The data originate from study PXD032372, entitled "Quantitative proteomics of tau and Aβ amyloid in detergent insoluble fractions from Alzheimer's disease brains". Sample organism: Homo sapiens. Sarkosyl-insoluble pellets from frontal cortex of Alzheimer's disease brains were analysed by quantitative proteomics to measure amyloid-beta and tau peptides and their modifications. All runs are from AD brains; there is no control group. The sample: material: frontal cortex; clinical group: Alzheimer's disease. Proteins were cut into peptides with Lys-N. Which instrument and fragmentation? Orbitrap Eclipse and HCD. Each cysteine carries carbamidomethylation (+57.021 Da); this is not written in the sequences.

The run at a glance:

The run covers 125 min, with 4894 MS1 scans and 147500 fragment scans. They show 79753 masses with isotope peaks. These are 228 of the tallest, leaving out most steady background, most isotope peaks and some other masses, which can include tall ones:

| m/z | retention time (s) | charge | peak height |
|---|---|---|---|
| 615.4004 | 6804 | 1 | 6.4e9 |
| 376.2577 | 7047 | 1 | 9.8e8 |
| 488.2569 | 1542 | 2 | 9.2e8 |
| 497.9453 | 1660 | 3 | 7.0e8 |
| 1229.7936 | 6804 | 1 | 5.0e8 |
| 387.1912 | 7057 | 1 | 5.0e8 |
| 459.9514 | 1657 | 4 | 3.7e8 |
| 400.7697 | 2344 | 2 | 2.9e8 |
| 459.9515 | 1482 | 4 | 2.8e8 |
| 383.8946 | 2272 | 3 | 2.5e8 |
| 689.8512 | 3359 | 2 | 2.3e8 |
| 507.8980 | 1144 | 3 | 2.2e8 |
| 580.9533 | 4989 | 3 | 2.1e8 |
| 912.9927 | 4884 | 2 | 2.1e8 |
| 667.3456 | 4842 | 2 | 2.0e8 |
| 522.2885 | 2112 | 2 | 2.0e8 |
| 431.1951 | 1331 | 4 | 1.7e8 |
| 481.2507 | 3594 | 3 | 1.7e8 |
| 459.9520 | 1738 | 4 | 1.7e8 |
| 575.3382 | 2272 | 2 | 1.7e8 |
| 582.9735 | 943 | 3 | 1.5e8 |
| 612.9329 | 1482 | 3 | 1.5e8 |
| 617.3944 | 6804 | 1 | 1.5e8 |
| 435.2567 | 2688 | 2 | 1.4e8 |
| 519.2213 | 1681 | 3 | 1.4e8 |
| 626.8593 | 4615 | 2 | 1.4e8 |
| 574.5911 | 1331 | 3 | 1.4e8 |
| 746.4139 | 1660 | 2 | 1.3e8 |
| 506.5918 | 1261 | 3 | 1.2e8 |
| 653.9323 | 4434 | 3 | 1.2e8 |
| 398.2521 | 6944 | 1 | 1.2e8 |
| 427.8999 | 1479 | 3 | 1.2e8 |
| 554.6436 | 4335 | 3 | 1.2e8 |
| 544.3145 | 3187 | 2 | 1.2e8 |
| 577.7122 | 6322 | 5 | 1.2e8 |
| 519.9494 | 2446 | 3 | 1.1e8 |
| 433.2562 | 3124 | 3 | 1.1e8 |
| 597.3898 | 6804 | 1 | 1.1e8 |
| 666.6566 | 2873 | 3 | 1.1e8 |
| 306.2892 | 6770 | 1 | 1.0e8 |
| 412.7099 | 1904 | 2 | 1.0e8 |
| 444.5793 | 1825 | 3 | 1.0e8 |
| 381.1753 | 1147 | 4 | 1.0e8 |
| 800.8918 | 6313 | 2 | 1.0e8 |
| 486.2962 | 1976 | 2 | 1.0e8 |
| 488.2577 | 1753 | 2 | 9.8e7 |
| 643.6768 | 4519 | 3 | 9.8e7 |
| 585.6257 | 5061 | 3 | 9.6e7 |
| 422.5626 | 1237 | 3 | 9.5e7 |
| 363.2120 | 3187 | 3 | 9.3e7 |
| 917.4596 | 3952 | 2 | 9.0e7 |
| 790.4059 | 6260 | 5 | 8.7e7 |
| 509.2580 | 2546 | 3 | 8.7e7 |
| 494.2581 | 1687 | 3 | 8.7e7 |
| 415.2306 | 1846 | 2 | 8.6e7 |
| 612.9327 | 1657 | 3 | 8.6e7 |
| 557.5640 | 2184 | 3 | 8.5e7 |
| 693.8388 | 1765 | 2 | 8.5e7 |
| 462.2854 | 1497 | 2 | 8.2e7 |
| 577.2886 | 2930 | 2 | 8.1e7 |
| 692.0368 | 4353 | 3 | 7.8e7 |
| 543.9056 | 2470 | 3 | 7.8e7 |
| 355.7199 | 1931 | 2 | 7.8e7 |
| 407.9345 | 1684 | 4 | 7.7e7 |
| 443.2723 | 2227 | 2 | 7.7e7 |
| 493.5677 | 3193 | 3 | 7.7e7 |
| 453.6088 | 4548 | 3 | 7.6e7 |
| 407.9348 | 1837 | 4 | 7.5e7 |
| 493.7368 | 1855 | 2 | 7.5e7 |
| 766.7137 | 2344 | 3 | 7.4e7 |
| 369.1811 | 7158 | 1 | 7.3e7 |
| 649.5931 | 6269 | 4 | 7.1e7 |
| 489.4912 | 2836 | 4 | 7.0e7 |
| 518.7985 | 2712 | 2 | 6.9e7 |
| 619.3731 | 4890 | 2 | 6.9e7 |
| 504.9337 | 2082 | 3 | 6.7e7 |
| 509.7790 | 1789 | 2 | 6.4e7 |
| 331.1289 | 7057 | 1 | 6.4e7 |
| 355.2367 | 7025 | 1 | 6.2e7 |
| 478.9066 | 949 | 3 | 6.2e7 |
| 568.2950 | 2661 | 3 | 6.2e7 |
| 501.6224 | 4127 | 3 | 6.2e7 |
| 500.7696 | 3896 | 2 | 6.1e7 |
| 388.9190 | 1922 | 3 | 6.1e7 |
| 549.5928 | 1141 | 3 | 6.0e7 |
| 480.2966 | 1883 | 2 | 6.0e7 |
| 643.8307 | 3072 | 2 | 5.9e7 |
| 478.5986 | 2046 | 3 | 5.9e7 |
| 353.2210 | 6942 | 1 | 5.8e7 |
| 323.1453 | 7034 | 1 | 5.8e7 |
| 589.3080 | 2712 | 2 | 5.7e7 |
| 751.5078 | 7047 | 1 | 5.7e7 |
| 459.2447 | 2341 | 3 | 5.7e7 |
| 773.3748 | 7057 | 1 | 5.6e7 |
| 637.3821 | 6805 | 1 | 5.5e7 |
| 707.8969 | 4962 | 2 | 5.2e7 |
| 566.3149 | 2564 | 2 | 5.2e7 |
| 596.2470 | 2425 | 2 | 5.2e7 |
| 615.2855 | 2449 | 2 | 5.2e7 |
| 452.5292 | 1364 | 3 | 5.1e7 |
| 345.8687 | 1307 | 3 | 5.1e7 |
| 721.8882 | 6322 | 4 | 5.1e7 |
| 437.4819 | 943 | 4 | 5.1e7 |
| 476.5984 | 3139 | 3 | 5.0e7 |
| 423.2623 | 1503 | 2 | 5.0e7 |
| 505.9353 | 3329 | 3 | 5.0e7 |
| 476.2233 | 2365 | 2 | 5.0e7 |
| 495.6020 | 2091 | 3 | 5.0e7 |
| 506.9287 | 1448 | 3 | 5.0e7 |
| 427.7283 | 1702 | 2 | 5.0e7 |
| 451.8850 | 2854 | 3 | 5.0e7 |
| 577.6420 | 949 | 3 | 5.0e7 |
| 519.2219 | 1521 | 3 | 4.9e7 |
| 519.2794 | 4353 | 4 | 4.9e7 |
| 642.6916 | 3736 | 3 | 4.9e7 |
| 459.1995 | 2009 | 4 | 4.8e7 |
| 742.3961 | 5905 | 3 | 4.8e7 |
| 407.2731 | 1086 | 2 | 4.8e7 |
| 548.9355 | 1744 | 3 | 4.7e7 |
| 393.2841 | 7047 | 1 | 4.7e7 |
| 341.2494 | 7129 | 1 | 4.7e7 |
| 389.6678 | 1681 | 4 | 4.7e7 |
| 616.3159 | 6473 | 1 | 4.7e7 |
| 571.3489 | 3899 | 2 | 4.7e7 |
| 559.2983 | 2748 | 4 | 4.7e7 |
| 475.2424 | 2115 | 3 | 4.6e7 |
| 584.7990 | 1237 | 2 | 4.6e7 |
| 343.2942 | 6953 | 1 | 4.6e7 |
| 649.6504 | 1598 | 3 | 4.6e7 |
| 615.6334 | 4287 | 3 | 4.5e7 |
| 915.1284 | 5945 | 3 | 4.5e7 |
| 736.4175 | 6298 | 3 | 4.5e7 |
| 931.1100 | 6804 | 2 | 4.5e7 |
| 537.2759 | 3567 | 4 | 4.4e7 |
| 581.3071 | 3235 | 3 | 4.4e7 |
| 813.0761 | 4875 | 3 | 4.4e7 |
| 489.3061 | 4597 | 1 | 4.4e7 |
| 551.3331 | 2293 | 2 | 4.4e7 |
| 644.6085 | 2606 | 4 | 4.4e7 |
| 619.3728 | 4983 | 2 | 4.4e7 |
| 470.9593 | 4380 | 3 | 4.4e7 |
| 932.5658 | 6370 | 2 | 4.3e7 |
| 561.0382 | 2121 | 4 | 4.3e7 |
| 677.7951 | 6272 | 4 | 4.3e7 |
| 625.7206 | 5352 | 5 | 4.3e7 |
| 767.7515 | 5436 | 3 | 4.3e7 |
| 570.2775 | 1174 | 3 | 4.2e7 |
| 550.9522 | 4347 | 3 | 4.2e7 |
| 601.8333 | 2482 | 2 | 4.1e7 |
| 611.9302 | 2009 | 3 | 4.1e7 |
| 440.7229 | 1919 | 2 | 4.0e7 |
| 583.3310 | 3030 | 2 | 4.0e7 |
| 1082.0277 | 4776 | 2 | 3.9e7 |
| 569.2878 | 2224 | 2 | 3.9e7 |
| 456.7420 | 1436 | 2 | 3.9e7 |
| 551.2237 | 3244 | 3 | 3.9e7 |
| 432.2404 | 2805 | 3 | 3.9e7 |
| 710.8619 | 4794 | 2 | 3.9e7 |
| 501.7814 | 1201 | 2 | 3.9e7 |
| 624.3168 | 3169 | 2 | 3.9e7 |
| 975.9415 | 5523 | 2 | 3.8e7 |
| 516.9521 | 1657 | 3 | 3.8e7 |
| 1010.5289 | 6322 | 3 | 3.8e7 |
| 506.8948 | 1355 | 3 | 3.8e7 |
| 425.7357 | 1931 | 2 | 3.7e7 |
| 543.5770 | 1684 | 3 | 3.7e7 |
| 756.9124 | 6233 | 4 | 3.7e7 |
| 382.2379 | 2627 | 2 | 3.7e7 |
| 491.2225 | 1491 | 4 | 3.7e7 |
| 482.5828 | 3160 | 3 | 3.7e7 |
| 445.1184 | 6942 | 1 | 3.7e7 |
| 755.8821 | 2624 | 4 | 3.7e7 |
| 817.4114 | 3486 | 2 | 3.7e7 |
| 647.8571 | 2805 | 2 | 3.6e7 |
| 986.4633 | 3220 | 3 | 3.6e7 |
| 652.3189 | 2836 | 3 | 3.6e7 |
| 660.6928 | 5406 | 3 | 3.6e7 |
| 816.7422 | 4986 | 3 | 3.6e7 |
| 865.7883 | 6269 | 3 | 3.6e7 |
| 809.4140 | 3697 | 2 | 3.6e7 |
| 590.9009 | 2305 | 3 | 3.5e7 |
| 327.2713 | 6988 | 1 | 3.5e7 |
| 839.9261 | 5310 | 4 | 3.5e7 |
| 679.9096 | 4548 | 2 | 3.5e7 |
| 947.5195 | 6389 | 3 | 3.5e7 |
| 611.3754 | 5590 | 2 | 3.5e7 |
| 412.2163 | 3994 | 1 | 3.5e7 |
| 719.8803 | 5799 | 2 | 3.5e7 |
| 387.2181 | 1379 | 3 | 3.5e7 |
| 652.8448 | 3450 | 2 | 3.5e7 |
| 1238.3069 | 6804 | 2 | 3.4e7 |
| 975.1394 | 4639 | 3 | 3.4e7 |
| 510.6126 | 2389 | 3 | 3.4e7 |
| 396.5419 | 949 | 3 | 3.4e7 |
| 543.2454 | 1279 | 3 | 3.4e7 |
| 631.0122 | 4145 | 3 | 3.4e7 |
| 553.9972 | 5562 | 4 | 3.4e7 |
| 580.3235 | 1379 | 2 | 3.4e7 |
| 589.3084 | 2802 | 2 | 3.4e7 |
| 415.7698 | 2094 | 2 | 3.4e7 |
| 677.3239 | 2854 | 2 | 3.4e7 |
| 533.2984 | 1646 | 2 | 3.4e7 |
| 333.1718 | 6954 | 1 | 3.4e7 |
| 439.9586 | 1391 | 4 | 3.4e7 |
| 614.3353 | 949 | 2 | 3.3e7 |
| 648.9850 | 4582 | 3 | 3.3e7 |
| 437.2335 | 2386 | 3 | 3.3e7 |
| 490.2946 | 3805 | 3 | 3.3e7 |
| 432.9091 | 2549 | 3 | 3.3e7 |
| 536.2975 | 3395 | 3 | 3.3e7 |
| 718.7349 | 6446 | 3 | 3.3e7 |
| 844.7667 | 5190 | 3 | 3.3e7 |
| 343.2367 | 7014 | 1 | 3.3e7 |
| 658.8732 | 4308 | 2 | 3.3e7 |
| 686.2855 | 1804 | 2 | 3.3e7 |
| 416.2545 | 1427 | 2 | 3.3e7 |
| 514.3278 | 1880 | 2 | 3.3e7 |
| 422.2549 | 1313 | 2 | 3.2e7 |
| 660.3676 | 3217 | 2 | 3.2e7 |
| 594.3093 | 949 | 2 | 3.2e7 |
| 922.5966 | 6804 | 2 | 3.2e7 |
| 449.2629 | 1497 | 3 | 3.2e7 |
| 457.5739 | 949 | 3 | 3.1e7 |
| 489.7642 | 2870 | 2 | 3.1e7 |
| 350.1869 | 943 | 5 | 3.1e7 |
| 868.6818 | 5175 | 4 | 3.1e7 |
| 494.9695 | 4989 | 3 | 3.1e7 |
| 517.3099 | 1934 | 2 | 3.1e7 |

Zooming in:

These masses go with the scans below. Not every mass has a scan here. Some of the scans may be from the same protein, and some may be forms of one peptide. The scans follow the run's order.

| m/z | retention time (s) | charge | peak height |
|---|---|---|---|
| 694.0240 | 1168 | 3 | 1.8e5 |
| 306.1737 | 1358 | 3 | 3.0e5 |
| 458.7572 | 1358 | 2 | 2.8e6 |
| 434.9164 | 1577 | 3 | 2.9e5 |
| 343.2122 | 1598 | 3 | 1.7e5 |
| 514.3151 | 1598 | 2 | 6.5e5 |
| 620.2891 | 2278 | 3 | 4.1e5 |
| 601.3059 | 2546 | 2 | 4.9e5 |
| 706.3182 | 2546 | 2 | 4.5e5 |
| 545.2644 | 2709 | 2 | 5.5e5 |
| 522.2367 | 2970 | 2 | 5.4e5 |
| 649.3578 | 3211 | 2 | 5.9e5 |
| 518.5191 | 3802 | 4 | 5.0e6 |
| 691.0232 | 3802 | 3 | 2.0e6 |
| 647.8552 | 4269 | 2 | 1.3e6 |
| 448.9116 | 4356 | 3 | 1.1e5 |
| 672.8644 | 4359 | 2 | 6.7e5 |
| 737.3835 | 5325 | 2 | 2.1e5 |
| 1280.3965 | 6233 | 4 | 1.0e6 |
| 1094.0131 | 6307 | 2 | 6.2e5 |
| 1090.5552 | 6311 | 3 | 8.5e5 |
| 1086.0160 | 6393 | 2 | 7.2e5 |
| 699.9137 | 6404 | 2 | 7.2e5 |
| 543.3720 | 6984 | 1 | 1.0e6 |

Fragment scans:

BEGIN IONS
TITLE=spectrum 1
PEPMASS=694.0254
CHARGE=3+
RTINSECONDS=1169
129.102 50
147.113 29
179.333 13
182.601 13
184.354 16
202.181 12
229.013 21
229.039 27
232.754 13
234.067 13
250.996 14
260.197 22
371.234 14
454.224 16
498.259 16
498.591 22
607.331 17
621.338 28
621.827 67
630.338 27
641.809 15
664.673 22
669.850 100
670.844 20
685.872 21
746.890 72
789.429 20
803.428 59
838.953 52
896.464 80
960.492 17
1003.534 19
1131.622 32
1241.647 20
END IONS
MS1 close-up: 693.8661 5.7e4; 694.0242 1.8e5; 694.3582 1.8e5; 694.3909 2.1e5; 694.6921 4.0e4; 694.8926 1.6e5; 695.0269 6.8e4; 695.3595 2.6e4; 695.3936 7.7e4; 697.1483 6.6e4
Candidates, best first:
1. KTRSSRHTQGAQPGLADQAA [0.90]
Peak assignments: 669.850 b12 2+ | 746.890 b14 2+ | 803.428 b15 2+ | 838.953 b16 2+ | 896.464 b17 2+ | 960.492 b18 2+

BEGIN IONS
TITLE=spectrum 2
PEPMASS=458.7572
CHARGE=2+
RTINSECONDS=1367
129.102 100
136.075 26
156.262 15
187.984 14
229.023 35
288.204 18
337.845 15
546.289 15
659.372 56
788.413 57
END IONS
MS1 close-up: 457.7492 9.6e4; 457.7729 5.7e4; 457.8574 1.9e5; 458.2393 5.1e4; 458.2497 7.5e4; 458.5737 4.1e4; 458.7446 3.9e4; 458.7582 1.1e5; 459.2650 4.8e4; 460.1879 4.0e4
Candidates, best first:
1. KELEEIR [0.85]
2. another sequence or form [0.15]
Peak assignments: 288.204 y2 | 546.289 y4 | 659.372 y5 | 788.413 y6

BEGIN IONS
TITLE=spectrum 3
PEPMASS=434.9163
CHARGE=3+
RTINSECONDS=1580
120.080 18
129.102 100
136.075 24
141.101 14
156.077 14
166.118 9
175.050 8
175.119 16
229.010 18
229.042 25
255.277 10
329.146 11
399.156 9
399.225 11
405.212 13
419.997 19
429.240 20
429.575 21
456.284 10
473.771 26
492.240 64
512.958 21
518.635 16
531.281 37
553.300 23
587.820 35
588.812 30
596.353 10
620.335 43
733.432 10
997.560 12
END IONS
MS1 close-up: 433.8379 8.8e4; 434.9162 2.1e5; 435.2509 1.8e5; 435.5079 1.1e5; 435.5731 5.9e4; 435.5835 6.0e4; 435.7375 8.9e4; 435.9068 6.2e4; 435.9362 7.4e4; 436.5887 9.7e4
Candidates, best first:
1. KLDVNIKSTER [0.99]
Peak assignments: 175.119 y1 | 329.146 int DVN | 405.212 y3 | 429.240 precursor-NH3 3+ | 429.575 precursor-NH3 3+ iso1 | 456.284 b4 | 473.771 y8 2+ | 492.240 y4 | 531.281 y9 2+ | 553.300 b5-NH3 | 587.820 y10 2+ | 620.335 y5 | 733.432 y6

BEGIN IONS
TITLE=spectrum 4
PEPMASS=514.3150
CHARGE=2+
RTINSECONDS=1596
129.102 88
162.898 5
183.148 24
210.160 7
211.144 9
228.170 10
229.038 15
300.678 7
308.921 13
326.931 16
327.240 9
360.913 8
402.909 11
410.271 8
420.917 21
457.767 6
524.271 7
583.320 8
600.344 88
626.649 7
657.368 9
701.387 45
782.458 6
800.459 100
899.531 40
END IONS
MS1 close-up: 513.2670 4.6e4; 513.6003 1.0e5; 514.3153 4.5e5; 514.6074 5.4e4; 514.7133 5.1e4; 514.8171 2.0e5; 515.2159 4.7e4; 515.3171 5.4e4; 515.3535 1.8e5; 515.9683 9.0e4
Candidates, best first:
1. KVVTPGASRL [0.90]
Peak assignments: 210.160 b2-H2O | 211.144 b2-NH3 | 228.170 b2 | 300.678 y6 2+ | 327.240 b3 | 410.271 b4-H2O | 583.320 y6-NH3 | 600.344 y6 | 701.387 y7 | 782.458 y8-H2O | 800.459 y8 | 899.531 y9

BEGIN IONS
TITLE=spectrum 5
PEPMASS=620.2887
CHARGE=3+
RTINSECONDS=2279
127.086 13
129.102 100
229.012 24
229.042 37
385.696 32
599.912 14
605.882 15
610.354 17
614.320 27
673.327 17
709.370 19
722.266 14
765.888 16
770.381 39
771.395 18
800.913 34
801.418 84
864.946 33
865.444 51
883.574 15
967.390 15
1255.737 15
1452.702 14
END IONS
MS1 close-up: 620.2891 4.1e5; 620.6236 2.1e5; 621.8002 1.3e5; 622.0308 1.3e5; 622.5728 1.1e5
Candidates, best first:
1. KKDEESGGGSNPFQHLE [0.60]
2. another sequence or form [0.40]
Peak assignments: 129.102 b2 2+ | 385.696 y6 2+ | 673.327 y5 | 770.381 y6

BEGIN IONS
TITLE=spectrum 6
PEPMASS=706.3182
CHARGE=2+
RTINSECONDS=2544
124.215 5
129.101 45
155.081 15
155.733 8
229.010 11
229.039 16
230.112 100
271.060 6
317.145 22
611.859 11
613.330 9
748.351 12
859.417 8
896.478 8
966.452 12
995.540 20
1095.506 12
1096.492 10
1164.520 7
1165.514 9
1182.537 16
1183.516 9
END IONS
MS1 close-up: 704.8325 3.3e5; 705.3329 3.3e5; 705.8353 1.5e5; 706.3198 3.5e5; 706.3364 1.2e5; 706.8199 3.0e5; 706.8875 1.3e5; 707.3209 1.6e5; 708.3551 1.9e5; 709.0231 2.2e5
Candidates, best first:
1. KDSGSSSVFAESPGG [0.90]
Peak assignments: 155.081 int PG | 230.112 y3 | 317.145 y4 | 748.351 b8 | 966.452 b10 | 1095.506 b11 | 1164.520 b12-H2O | 1165.514 b12-NH3 | 1182.537 b12

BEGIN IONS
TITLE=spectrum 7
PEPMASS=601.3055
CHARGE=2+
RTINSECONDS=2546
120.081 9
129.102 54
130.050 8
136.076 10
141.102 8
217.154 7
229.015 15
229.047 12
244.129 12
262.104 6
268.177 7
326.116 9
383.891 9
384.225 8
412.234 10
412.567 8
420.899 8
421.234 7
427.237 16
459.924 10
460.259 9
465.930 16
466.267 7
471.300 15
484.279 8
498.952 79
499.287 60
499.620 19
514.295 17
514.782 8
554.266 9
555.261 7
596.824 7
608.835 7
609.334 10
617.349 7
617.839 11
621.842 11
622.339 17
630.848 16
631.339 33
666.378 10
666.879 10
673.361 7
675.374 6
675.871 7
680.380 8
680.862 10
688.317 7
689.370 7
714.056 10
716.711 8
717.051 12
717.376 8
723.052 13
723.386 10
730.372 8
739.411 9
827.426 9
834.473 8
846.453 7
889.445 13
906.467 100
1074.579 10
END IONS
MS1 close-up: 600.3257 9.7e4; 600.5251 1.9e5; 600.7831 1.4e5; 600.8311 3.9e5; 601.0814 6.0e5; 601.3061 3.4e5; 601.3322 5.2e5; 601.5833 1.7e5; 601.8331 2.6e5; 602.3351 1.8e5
Candidates, best first:
1. KNSAIPSELNE [0.90]
Peak assignments: 130.050 y1-H2O | 262.104 y2 | 514.295 b5 | 680.380 b7-H2O | 688.317 y6 | 827.426 b8

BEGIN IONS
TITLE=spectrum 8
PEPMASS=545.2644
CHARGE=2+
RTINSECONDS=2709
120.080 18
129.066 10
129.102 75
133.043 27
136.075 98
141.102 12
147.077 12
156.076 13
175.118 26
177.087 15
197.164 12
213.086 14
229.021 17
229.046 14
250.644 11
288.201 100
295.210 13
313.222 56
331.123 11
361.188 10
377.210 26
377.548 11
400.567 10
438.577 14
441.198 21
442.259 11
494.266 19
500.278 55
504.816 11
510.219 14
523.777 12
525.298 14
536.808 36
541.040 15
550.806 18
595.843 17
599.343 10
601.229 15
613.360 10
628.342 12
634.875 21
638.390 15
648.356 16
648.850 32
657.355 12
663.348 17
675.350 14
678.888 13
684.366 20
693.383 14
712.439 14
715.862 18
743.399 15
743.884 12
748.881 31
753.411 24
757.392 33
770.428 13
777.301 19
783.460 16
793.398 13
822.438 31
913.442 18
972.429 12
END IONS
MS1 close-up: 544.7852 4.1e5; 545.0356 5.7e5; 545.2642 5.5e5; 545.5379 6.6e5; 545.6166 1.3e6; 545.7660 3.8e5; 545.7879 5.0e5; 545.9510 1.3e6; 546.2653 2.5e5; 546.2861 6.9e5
Candidates, best first:
1. KAIPDLDCAS [0.90]
Peak assignments: 133.043 imm. C(cam) | 177.087 y2 | 295.210 b3-H2O | 313.222 b3 | 377.210 b7 2+ | 525.298 b5 | 638.390 b6 | 753.411 b7 | 777.301 y7 | 913.442 b8

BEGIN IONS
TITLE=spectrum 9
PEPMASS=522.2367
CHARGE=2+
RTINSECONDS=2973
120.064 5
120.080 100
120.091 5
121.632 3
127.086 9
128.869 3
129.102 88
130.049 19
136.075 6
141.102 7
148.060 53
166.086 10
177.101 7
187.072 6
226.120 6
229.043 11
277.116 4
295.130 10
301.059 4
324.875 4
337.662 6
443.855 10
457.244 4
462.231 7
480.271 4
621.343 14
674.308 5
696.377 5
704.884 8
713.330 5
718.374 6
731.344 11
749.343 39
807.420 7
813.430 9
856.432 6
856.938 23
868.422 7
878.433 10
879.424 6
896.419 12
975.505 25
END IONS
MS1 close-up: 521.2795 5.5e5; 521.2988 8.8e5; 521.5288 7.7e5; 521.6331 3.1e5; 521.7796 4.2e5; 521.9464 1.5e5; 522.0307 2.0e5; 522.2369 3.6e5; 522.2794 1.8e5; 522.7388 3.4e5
Candidates, best first:
1. KGEFETGFE [0.90]
Peak assignments: 120.080 imm. F | 130.049 y1-H2O | 148.060 y1 | 187.072 int GE | 277.116 y2-H2O | 295.130 y2 | 337.662 b6-H2O 2+ | 462.231 b4 | 674.308 b6-H2O | 731.344 b7-H2O | 749.343 b7 | 868.422 a8 | 896.419 b8

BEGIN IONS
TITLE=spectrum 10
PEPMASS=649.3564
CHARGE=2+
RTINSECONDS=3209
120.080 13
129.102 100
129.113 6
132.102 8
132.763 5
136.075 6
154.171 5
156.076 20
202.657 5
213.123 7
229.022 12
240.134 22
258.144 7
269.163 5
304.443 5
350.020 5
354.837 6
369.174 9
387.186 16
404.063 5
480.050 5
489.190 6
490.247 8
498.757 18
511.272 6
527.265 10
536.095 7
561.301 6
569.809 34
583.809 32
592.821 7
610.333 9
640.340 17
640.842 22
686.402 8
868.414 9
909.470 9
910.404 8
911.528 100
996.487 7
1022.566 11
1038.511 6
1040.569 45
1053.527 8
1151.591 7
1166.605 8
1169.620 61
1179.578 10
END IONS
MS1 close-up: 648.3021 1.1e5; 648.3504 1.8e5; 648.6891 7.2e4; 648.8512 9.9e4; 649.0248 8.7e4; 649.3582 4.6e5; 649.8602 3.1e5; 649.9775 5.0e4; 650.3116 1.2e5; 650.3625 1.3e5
Candidates, best first:
1. KEEPQRLDGLL [0.99]
Peak assignments: 129.113 imm. R | 132.102 y1 | 240.134 b2-H2O | 258.144 b2 | 369.174 b3-H2O | 387.186 b3 | 490.247 b8-NH3 2+ | 498.757 b8 2+ | 527.265 b9 2+ | 583.809 b10 2+ | 640.842 precursor-NH3 2+ | 911.528 y8 | 1022.566 y9-H2O | 1040.569 y9 | 1053.527 b9 | 1151.591 y10-H2O | 1166.605 b10 | 1169.620 y10

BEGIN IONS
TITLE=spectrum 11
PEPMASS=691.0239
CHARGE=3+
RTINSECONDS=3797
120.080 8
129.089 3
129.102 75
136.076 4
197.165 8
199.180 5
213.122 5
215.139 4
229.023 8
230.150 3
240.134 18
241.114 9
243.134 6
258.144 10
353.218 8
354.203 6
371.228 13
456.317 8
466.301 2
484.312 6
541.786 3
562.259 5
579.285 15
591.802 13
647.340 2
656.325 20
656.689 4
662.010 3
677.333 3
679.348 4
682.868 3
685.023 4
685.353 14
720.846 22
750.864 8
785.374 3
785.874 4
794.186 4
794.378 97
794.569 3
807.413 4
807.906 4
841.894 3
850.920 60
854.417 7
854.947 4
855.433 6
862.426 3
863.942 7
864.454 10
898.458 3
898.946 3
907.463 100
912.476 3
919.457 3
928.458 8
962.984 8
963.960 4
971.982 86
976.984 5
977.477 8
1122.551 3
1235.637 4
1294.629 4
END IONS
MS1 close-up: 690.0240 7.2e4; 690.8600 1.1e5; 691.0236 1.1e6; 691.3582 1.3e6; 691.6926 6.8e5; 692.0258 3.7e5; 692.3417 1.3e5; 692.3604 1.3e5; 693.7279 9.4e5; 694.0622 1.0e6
Candidates, best first:
1. KELIFEETARFQPGYRS [0.99]
Peak assignments: 120.080 imm. F | 136.076 imm. Y | 215.139 int EL-CO | 230.150 a2 | 240.134 b2-H2O | 243.134 int EL | 258.144 b2 | 353.218 b3-H2O | 354.203 b3-NH3 | 371.228 b3 | 456.317 a4 | 466.301 b4-H2O | 484.312 b4 | 562.259 y5-NH3 | 579.285 y5 | 591.802 y10 2+ | 656.325 y11 2+ | 682.868 b11 2+ | 685.023 precursor-H2O 3+ | 685.353 precursor-NH3 3+ | 720.846 y12 2+ | 785.374 y13-H2O 2+ | 785.874 y13-H2O 2+ iso1 | 794.378 y13 2+ | 850.920 y14 2+ | 854.417 y7 | 898.458 y15-H2O 2+ | 898.946 y15-NH3 2+ | 907.463 y15 2+ | 962.984 y16-H2O 2+ | 971.982 y16 2+

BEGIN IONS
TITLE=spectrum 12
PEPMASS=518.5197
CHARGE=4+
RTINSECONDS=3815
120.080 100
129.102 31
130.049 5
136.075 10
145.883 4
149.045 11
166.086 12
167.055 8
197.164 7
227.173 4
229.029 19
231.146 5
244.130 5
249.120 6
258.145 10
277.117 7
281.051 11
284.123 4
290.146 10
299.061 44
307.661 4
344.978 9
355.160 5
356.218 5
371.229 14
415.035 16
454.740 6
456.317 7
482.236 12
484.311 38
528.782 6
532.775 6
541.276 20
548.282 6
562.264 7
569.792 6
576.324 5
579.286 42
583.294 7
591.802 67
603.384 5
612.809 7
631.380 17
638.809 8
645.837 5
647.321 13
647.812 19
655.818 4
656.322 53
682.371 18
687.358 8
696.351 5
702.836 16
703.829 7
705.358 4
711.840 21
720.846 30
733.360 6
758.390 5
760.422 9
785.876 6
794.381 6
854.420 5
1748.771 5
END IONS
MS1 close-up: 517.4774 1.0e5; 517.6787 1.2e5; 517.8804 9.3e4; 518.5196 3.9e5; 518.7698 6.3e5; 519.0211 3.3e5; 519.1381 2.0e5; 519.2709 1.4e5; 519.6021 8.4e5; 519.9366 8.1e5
Same neutral mass as scan 11, at another charge and at about the same time. Recurring here: scan 11's b3, b4, y5, y7, y10 2+, y11 2+, y12 2+ and y13 2+.
Candidates, best first:
1. KELIFEETARFQPGYRS [0.99]
Peak assignments: 120.080 imm. F | 136.075 imm. Y | 227.173 int LI | 258.145 b2 | 277.117 int FE | 290.146 y5 2+ | 356.218 int ELI | 371.229 b3 | 456.317 a4 | 482.236 y4 | 484.311 b4 | 541.276 y9 2+ | 562.264 y5-NH3 | 579.286 y5 | 583.294 y10-NH3 2+ | 591.802 y10 2+ | 603.384 a5 | 631.380 b5 | 647.321 y11-H2O 2+ | 647.812 y11-NH3 2+ | 656.322 y11 2+ | 711.840 y12-H2O 2+ | 720.846 y12 2+ | 760.422 b6 | 785.876 y13-NH3 2+ | 794.381 y13 2+ | 854.420 y7

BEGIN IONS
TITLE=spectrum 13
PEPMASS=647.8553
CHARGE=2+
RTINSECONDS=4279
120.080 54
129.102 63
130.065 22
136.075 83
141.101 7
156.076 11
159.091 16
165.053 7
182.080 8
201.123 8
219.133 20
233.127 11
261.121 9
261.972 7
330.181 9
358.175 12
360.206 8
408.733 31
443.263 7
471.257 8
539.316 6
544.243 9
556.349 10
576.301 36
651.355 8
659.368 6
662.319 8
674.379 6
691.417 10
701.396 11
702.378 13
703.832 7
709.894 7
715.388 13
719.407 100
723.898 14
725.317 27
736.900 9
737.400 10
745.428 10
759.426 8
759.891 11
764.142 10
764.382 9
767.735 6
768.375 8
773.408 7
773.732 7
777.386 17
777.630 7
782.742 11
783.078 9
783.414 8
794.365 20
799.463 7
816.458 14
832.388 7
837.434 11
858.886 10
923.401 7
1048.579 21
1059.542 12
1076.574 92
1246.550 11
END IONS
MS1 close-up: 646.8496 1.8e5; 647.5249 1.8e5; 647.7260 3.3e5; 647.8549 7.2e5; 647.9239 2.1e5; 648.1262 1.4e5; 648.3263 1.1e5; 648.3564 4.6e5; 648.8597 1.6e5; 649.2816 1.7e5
Candidates, best first:
1. KITVNYPPYIS [0.90]
Peak assignments: 136.075 imm. Y | 201.123 y2-H2O | 219.133 y2 | 233.127 int YP-CO | 261.121 int YP | 358.175 int YPP | 360.206 b6 2+ | 408.733 b7 2+ | 471.257 int PPYI | 539.316 b5-NH3 | 556.349 b5 | 576.301 y5 | 701.396 b6-H2O | 702.378 b6-NH3 | 719.407 b6 | 816.458 b7 | 1048.579 a9 | 1059.542 b9-NH3 | 1076.574 b9

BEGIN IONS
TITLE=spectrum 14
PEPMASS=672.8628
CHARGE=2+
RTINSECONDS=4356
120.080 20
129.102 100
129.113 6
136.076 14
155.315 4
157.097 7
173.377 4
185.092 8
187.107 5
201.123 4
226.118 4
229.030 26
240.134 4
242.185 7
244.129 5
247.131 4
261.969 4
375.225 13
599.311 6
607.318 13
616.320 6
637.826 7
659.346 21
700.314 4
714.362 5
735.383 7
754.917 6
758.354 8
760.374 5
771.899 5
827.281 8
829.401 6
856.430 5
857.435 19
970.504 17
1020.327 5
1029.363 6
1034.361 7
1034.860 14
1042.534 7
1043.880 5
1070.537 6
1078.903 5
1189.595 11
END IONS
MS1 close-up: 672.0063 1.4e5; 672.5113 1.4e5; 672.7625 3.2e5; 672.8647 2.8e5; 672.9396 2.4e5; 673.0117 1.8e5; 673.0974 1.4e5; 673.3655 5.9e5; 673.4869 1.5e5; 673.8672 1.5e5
Candidates, best first:
1. KEELEEVIKDI [0.99]
Peak assignments: 240.134 b2-H2O | 247.131 y2 | 375.225 y3 | 607.318 b10 2+ | 758.354 b6 | 857.435 b7 | 970.504 b8

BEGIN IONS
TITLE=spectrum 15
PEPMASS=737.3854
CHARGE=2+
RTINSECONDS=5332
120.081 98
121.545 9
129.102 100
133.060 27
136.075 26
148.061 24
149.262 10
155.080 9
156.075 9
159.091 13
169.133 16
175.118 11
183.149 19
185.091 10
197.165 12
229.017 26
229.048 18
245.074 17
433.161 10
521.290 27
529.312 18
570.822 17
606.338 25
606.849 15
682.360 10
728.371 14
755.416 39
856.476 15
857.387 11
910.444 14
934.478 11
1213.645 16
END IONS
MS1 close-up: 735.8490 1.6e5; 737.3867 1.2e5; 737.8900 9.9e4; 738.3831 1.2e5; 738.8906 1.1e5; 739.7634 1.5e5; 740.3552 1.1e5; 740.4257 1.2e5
Candidates, best first:
1. KVIDGLETLDELE [0.90]
Peak assignments: 148.061 y1 | 728.371 precursor-H2O 2+ | 755.416 b7 | 856.476 b8 | 1213.645 b11

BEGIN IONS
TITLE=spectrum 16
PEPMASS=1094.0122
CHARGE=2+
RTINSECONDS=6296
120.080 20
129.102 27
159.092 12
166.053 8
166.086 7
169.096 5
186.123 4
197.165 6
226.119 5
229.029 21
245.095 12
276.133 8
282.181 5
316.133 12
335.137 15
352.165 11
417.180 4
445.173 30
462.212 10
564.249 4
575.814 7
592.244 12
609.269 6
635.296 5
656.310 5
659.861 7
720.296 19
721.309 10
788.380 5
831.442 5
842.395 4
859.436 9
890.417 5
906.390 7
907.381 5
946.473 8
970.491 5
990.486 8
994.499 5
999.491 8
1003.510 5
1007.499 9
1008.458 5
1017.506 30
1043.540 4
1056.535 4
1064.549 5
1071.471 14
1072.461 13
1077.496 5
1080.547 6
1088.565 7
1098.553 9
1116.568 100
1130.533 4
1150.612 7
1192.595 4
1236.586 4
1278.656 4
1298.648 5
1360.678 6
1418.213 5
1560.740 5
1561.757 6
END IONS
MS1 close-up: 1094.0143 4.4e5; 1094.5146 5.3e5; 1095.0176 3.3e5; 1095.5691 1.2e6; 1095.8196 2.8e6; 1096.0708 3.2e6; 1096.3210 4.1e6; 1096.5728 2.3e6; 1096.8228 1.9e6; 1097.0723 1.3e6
Candidates, best first:
1. KGILSCEASAVPM[+15.9949]AEFQWF [0.99]
Peak assignments: 120.080 imm. F | 159.092 imm. W | 166.086 y1 | 169.096 b2-NH3 | 186.123 b2 | 245.095 int PM[+15.9949] | 276.133 int FQ | 282.181 b3-NH3 | 316.133 int PM[+15.9949]A | 352.165 y2 | 445.173 int PM[+15.9949]AE | 462.212 y3-H2O | 592.244 int PM[+15.9949]AEF | 831.442 a8 | 859.436 b8 | 946.473 b9 | 999.491 b10-H2O | 1017.506 b10 | 1071.471 y8 | 1098.553 b11-H2O | 1116.568 b11 | 1360.678 b13 | 1560.740 b15 | 1561.757 b15 iso1

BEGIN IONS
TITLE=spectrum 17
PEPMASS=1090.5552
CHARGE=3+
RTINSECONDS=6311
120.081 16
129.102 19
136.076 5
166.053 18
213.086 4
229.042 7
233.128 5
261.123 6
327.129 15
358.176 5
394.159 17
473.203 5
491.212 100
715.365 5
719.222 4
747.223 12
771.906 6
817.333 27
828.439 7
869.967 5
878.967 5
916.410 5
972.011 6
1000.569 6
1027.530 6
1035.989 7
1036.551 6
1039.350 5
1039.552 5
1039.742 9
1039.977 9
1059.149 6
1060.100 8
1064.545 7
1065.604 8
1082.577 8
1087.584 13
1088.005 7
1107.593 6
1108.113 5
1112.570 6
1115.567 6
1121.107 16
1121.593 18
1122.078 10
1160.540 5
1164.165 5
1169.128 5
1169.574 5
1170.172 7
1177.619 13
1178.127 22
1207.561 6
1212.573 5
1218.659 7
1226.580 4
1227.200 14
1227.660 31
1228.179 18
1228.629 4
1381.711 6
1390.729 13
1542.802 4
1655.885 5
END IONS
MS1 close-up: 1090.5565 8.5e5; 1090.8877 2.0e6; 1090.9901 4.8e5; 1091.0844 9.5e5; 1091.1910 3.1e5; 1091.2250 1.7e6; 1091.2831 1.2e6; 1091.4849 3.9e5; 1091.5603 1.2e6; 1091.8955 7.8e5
Candidates, best first:
1. KNFRNIQVDEANLLTWQGLIVPDNPPYD [0.90]
Peak assignments: 120.081 imm. F | 136.076 imm. Y | 213.086 int PD | 233.128 int PY-CO | 261.123 int PY | 327.129 int PDN | 358.176 int PPY | 394.159 y3 | 473.203 y4-H2O | 491.212 y4 | 715.365 b12 2+ | 771.906 b13 2+ | 817.333 y7 | 828.439 b14 2+ | 869.967 b15-H2O 2+ | 878.967 b15 2+ | 916.410 y8 | 972.011 b16 2+ | 1000.569 b8 | 1027.530 b17-NH3 2+ | 1064.545 b18 2+ | 1112.570 b19-NH3 2+ | 1121.107 b19 2+ | 1169.128 b20-NH3 2+ | 1177.619 b20 2+ | 1178.127 b20 2+ iso1 | 1218.659 b21-NH3 2+ | 1381.711 b24-NH3 2+ | 1542.802 b13 | 1655.885 b14

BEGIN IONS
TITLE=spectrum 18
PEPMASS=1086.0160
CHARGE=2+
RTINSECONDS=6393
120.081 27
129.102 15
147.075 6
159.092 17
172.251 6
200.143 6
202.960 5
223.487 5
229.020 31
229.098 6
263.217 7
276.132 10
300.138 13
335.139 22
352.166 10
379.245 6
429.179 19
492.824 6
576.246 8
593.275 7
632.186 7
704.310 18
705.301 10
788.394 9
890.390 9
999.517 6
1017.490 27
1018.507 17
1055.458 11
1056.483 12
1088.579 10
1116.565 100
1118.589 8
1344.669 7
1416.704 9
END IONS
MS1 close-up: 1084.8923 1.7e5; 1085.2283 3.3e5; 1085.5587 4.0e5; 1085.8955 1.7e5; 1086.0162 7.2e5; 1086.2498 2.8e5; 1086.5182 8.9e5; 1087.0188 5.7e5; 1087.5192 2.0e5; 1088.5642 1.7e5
Against scan 16, the neutral mass is about 15.99 Da lighter. The peaks in common include scan 16's b10, b11 and y2. Shifted by that mass: scan 16's b13 to 1344.669, y8 to 1055.458.
Candidates, best first:
1. KGILSCEASAVPMAEFQWF [0.90]
Peak assignments: 120.081 imm. F | 159.092 imm. W | 229.098 int PM | 276.132 int FQ | 300.138 int PMA | 352.166 y2 | 429.179 int PMAE | 576.246 int PMAEF | 788.394 b7 | 1017.490 b10 | 1055.458 y8 | 1116.565 b11 | 1344.669 b13

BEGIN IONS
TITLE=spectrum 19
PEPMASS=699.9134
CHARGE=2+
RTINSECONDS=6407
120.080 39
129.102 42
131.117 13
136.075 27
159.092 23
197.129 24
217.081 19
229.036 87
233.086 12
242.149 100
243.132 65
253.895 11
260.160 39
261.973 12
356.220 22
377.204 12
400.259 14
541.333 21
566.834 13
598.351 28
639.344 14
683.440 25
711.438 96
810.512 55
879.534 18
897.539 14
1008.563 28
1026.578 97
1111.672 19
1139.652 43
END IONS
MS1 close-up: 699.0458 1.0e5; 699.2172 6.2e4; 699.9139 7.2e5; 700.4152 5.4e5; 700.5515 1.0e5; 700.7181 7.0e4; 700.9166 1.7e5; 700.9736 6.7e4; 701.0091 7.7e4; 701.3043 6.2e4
Candidates, best first:
1. KADLLGIVSELQL [0.99]
Peak assignments: 217.081 int SE | 242.149 y2-H2O | 243.132 y2-NH3 | 260.160 y2 | 356.220 b7 2+ | 541.333 b5 | 598.351 b6 | 683.440 a7 | 711.438 b7 | 810.512 b8 | 879.534 b9-H2O | 897.539 b9 | 1008.563 b10-H2O | 1026.578 b10 | 1111.672 a11 | 1139.652 b11

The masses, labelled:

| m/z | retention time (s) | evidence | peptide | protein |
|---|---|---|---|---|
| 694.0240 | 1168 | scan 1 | KTRSSRHTQGAQPGLADQAA | SRCIN1 |
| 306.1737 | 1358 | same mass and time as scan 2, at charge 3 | KELEEIR | UBE2L3 (or a close relative) |
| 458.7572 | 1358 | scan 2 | KELEEIR | UBE2L3 (or a close relative) |
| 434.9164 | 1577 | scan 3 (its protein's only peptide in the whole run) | KLDVNIKSTER | SNAP29 (rests on one peptide) |
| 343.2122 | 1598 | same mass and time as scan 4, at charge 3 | KVVTPGASRL | SRCIN1 |
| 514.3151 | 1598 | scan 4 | KVVTPGASRL | SRCIN1 |
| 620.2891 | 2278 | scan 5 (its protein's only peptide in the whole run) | KKDEESGGGSNPFQHLE (uncertain) | COPG1, if the peptide is right (rests on one peptide) |
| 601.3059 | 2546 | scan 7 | KNSAIPSELNE | OPTN |
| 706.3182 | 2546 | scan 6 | KDSGSSSVFAESPGG | SRCIN1 |
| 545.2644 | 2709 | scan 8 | KAIPDLDCAS | SRCIN1 |
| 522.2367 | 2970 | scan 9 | KGEFETGFE | GSPT1 (or a close relative) |
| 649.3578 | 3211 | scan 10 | KEEPQRLDGLL | SRCIN1 |
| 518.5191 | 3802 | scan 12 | KELIFEETARFQPGYRS | MAPK1 |
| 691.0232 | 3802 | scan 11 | KELIFEETARFQPGYRS | MAPK1 |
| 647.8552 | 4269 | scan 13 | KITVNYPPYIS | OPCML |
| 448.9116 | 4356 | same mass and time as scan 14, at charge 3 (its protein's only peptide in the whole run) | KEELEEVIKDI | PSMA5 (rests on one peptide) |
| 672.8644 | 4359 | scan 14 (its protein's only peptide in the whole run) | KEELEEVIKDI | PSMA5 (rests on one peptide) |
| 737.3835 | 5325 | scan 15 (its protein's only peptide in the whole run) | KVIDGLETLDELE | PPIL3 (rests on one peptide) |
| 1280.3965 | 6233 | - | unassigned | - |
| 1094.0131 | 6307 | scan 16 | KGILSCEASAVPM[+15.9949]AEFQWF | OPCML |
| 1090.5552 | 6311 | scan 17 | KNFRNIQVDEANLLTWQGLIVPDNPPYD | UBE2L3 |
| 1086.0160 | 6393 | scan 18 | KGILSCEASAVPMAEFQWF | OPCML |
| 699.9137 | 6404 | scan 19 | KADLLGIVSELQL | OPTN |
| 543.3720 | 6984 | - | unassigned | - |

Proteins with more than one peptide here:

- Scans 1, 4, 6, 8 and 10: 5 peptides of SRC kinase signaling inhibitor 1 (SRCIN1, Q9C0H9). These scans cover residues 115-134, 511-525, 802-812, 943-952 and 1100-1109 of its 1183 residues.
- Scans 2 and 17: 2 peptides of Ubiquitin-conjugating enzyme E2 L3 (UBE2L3, P68036). These scans cover residues 9-15 and 20-47 of its 154 residues. 1 of the peptides could also come from a close relative.
- Scans 7 and 19: 2 peptides of Optineurin (OPTN, Q96CV9). These scans cover residues 154-166 and 340-350 of its 577 residues.
- Scans 13, 16 and 18: 2 peptides of Opioid-binding protein/cell adhesion molecule (OPCML, Q14982). These scans cover residues 217-227 and 239-257 of its 345 residues.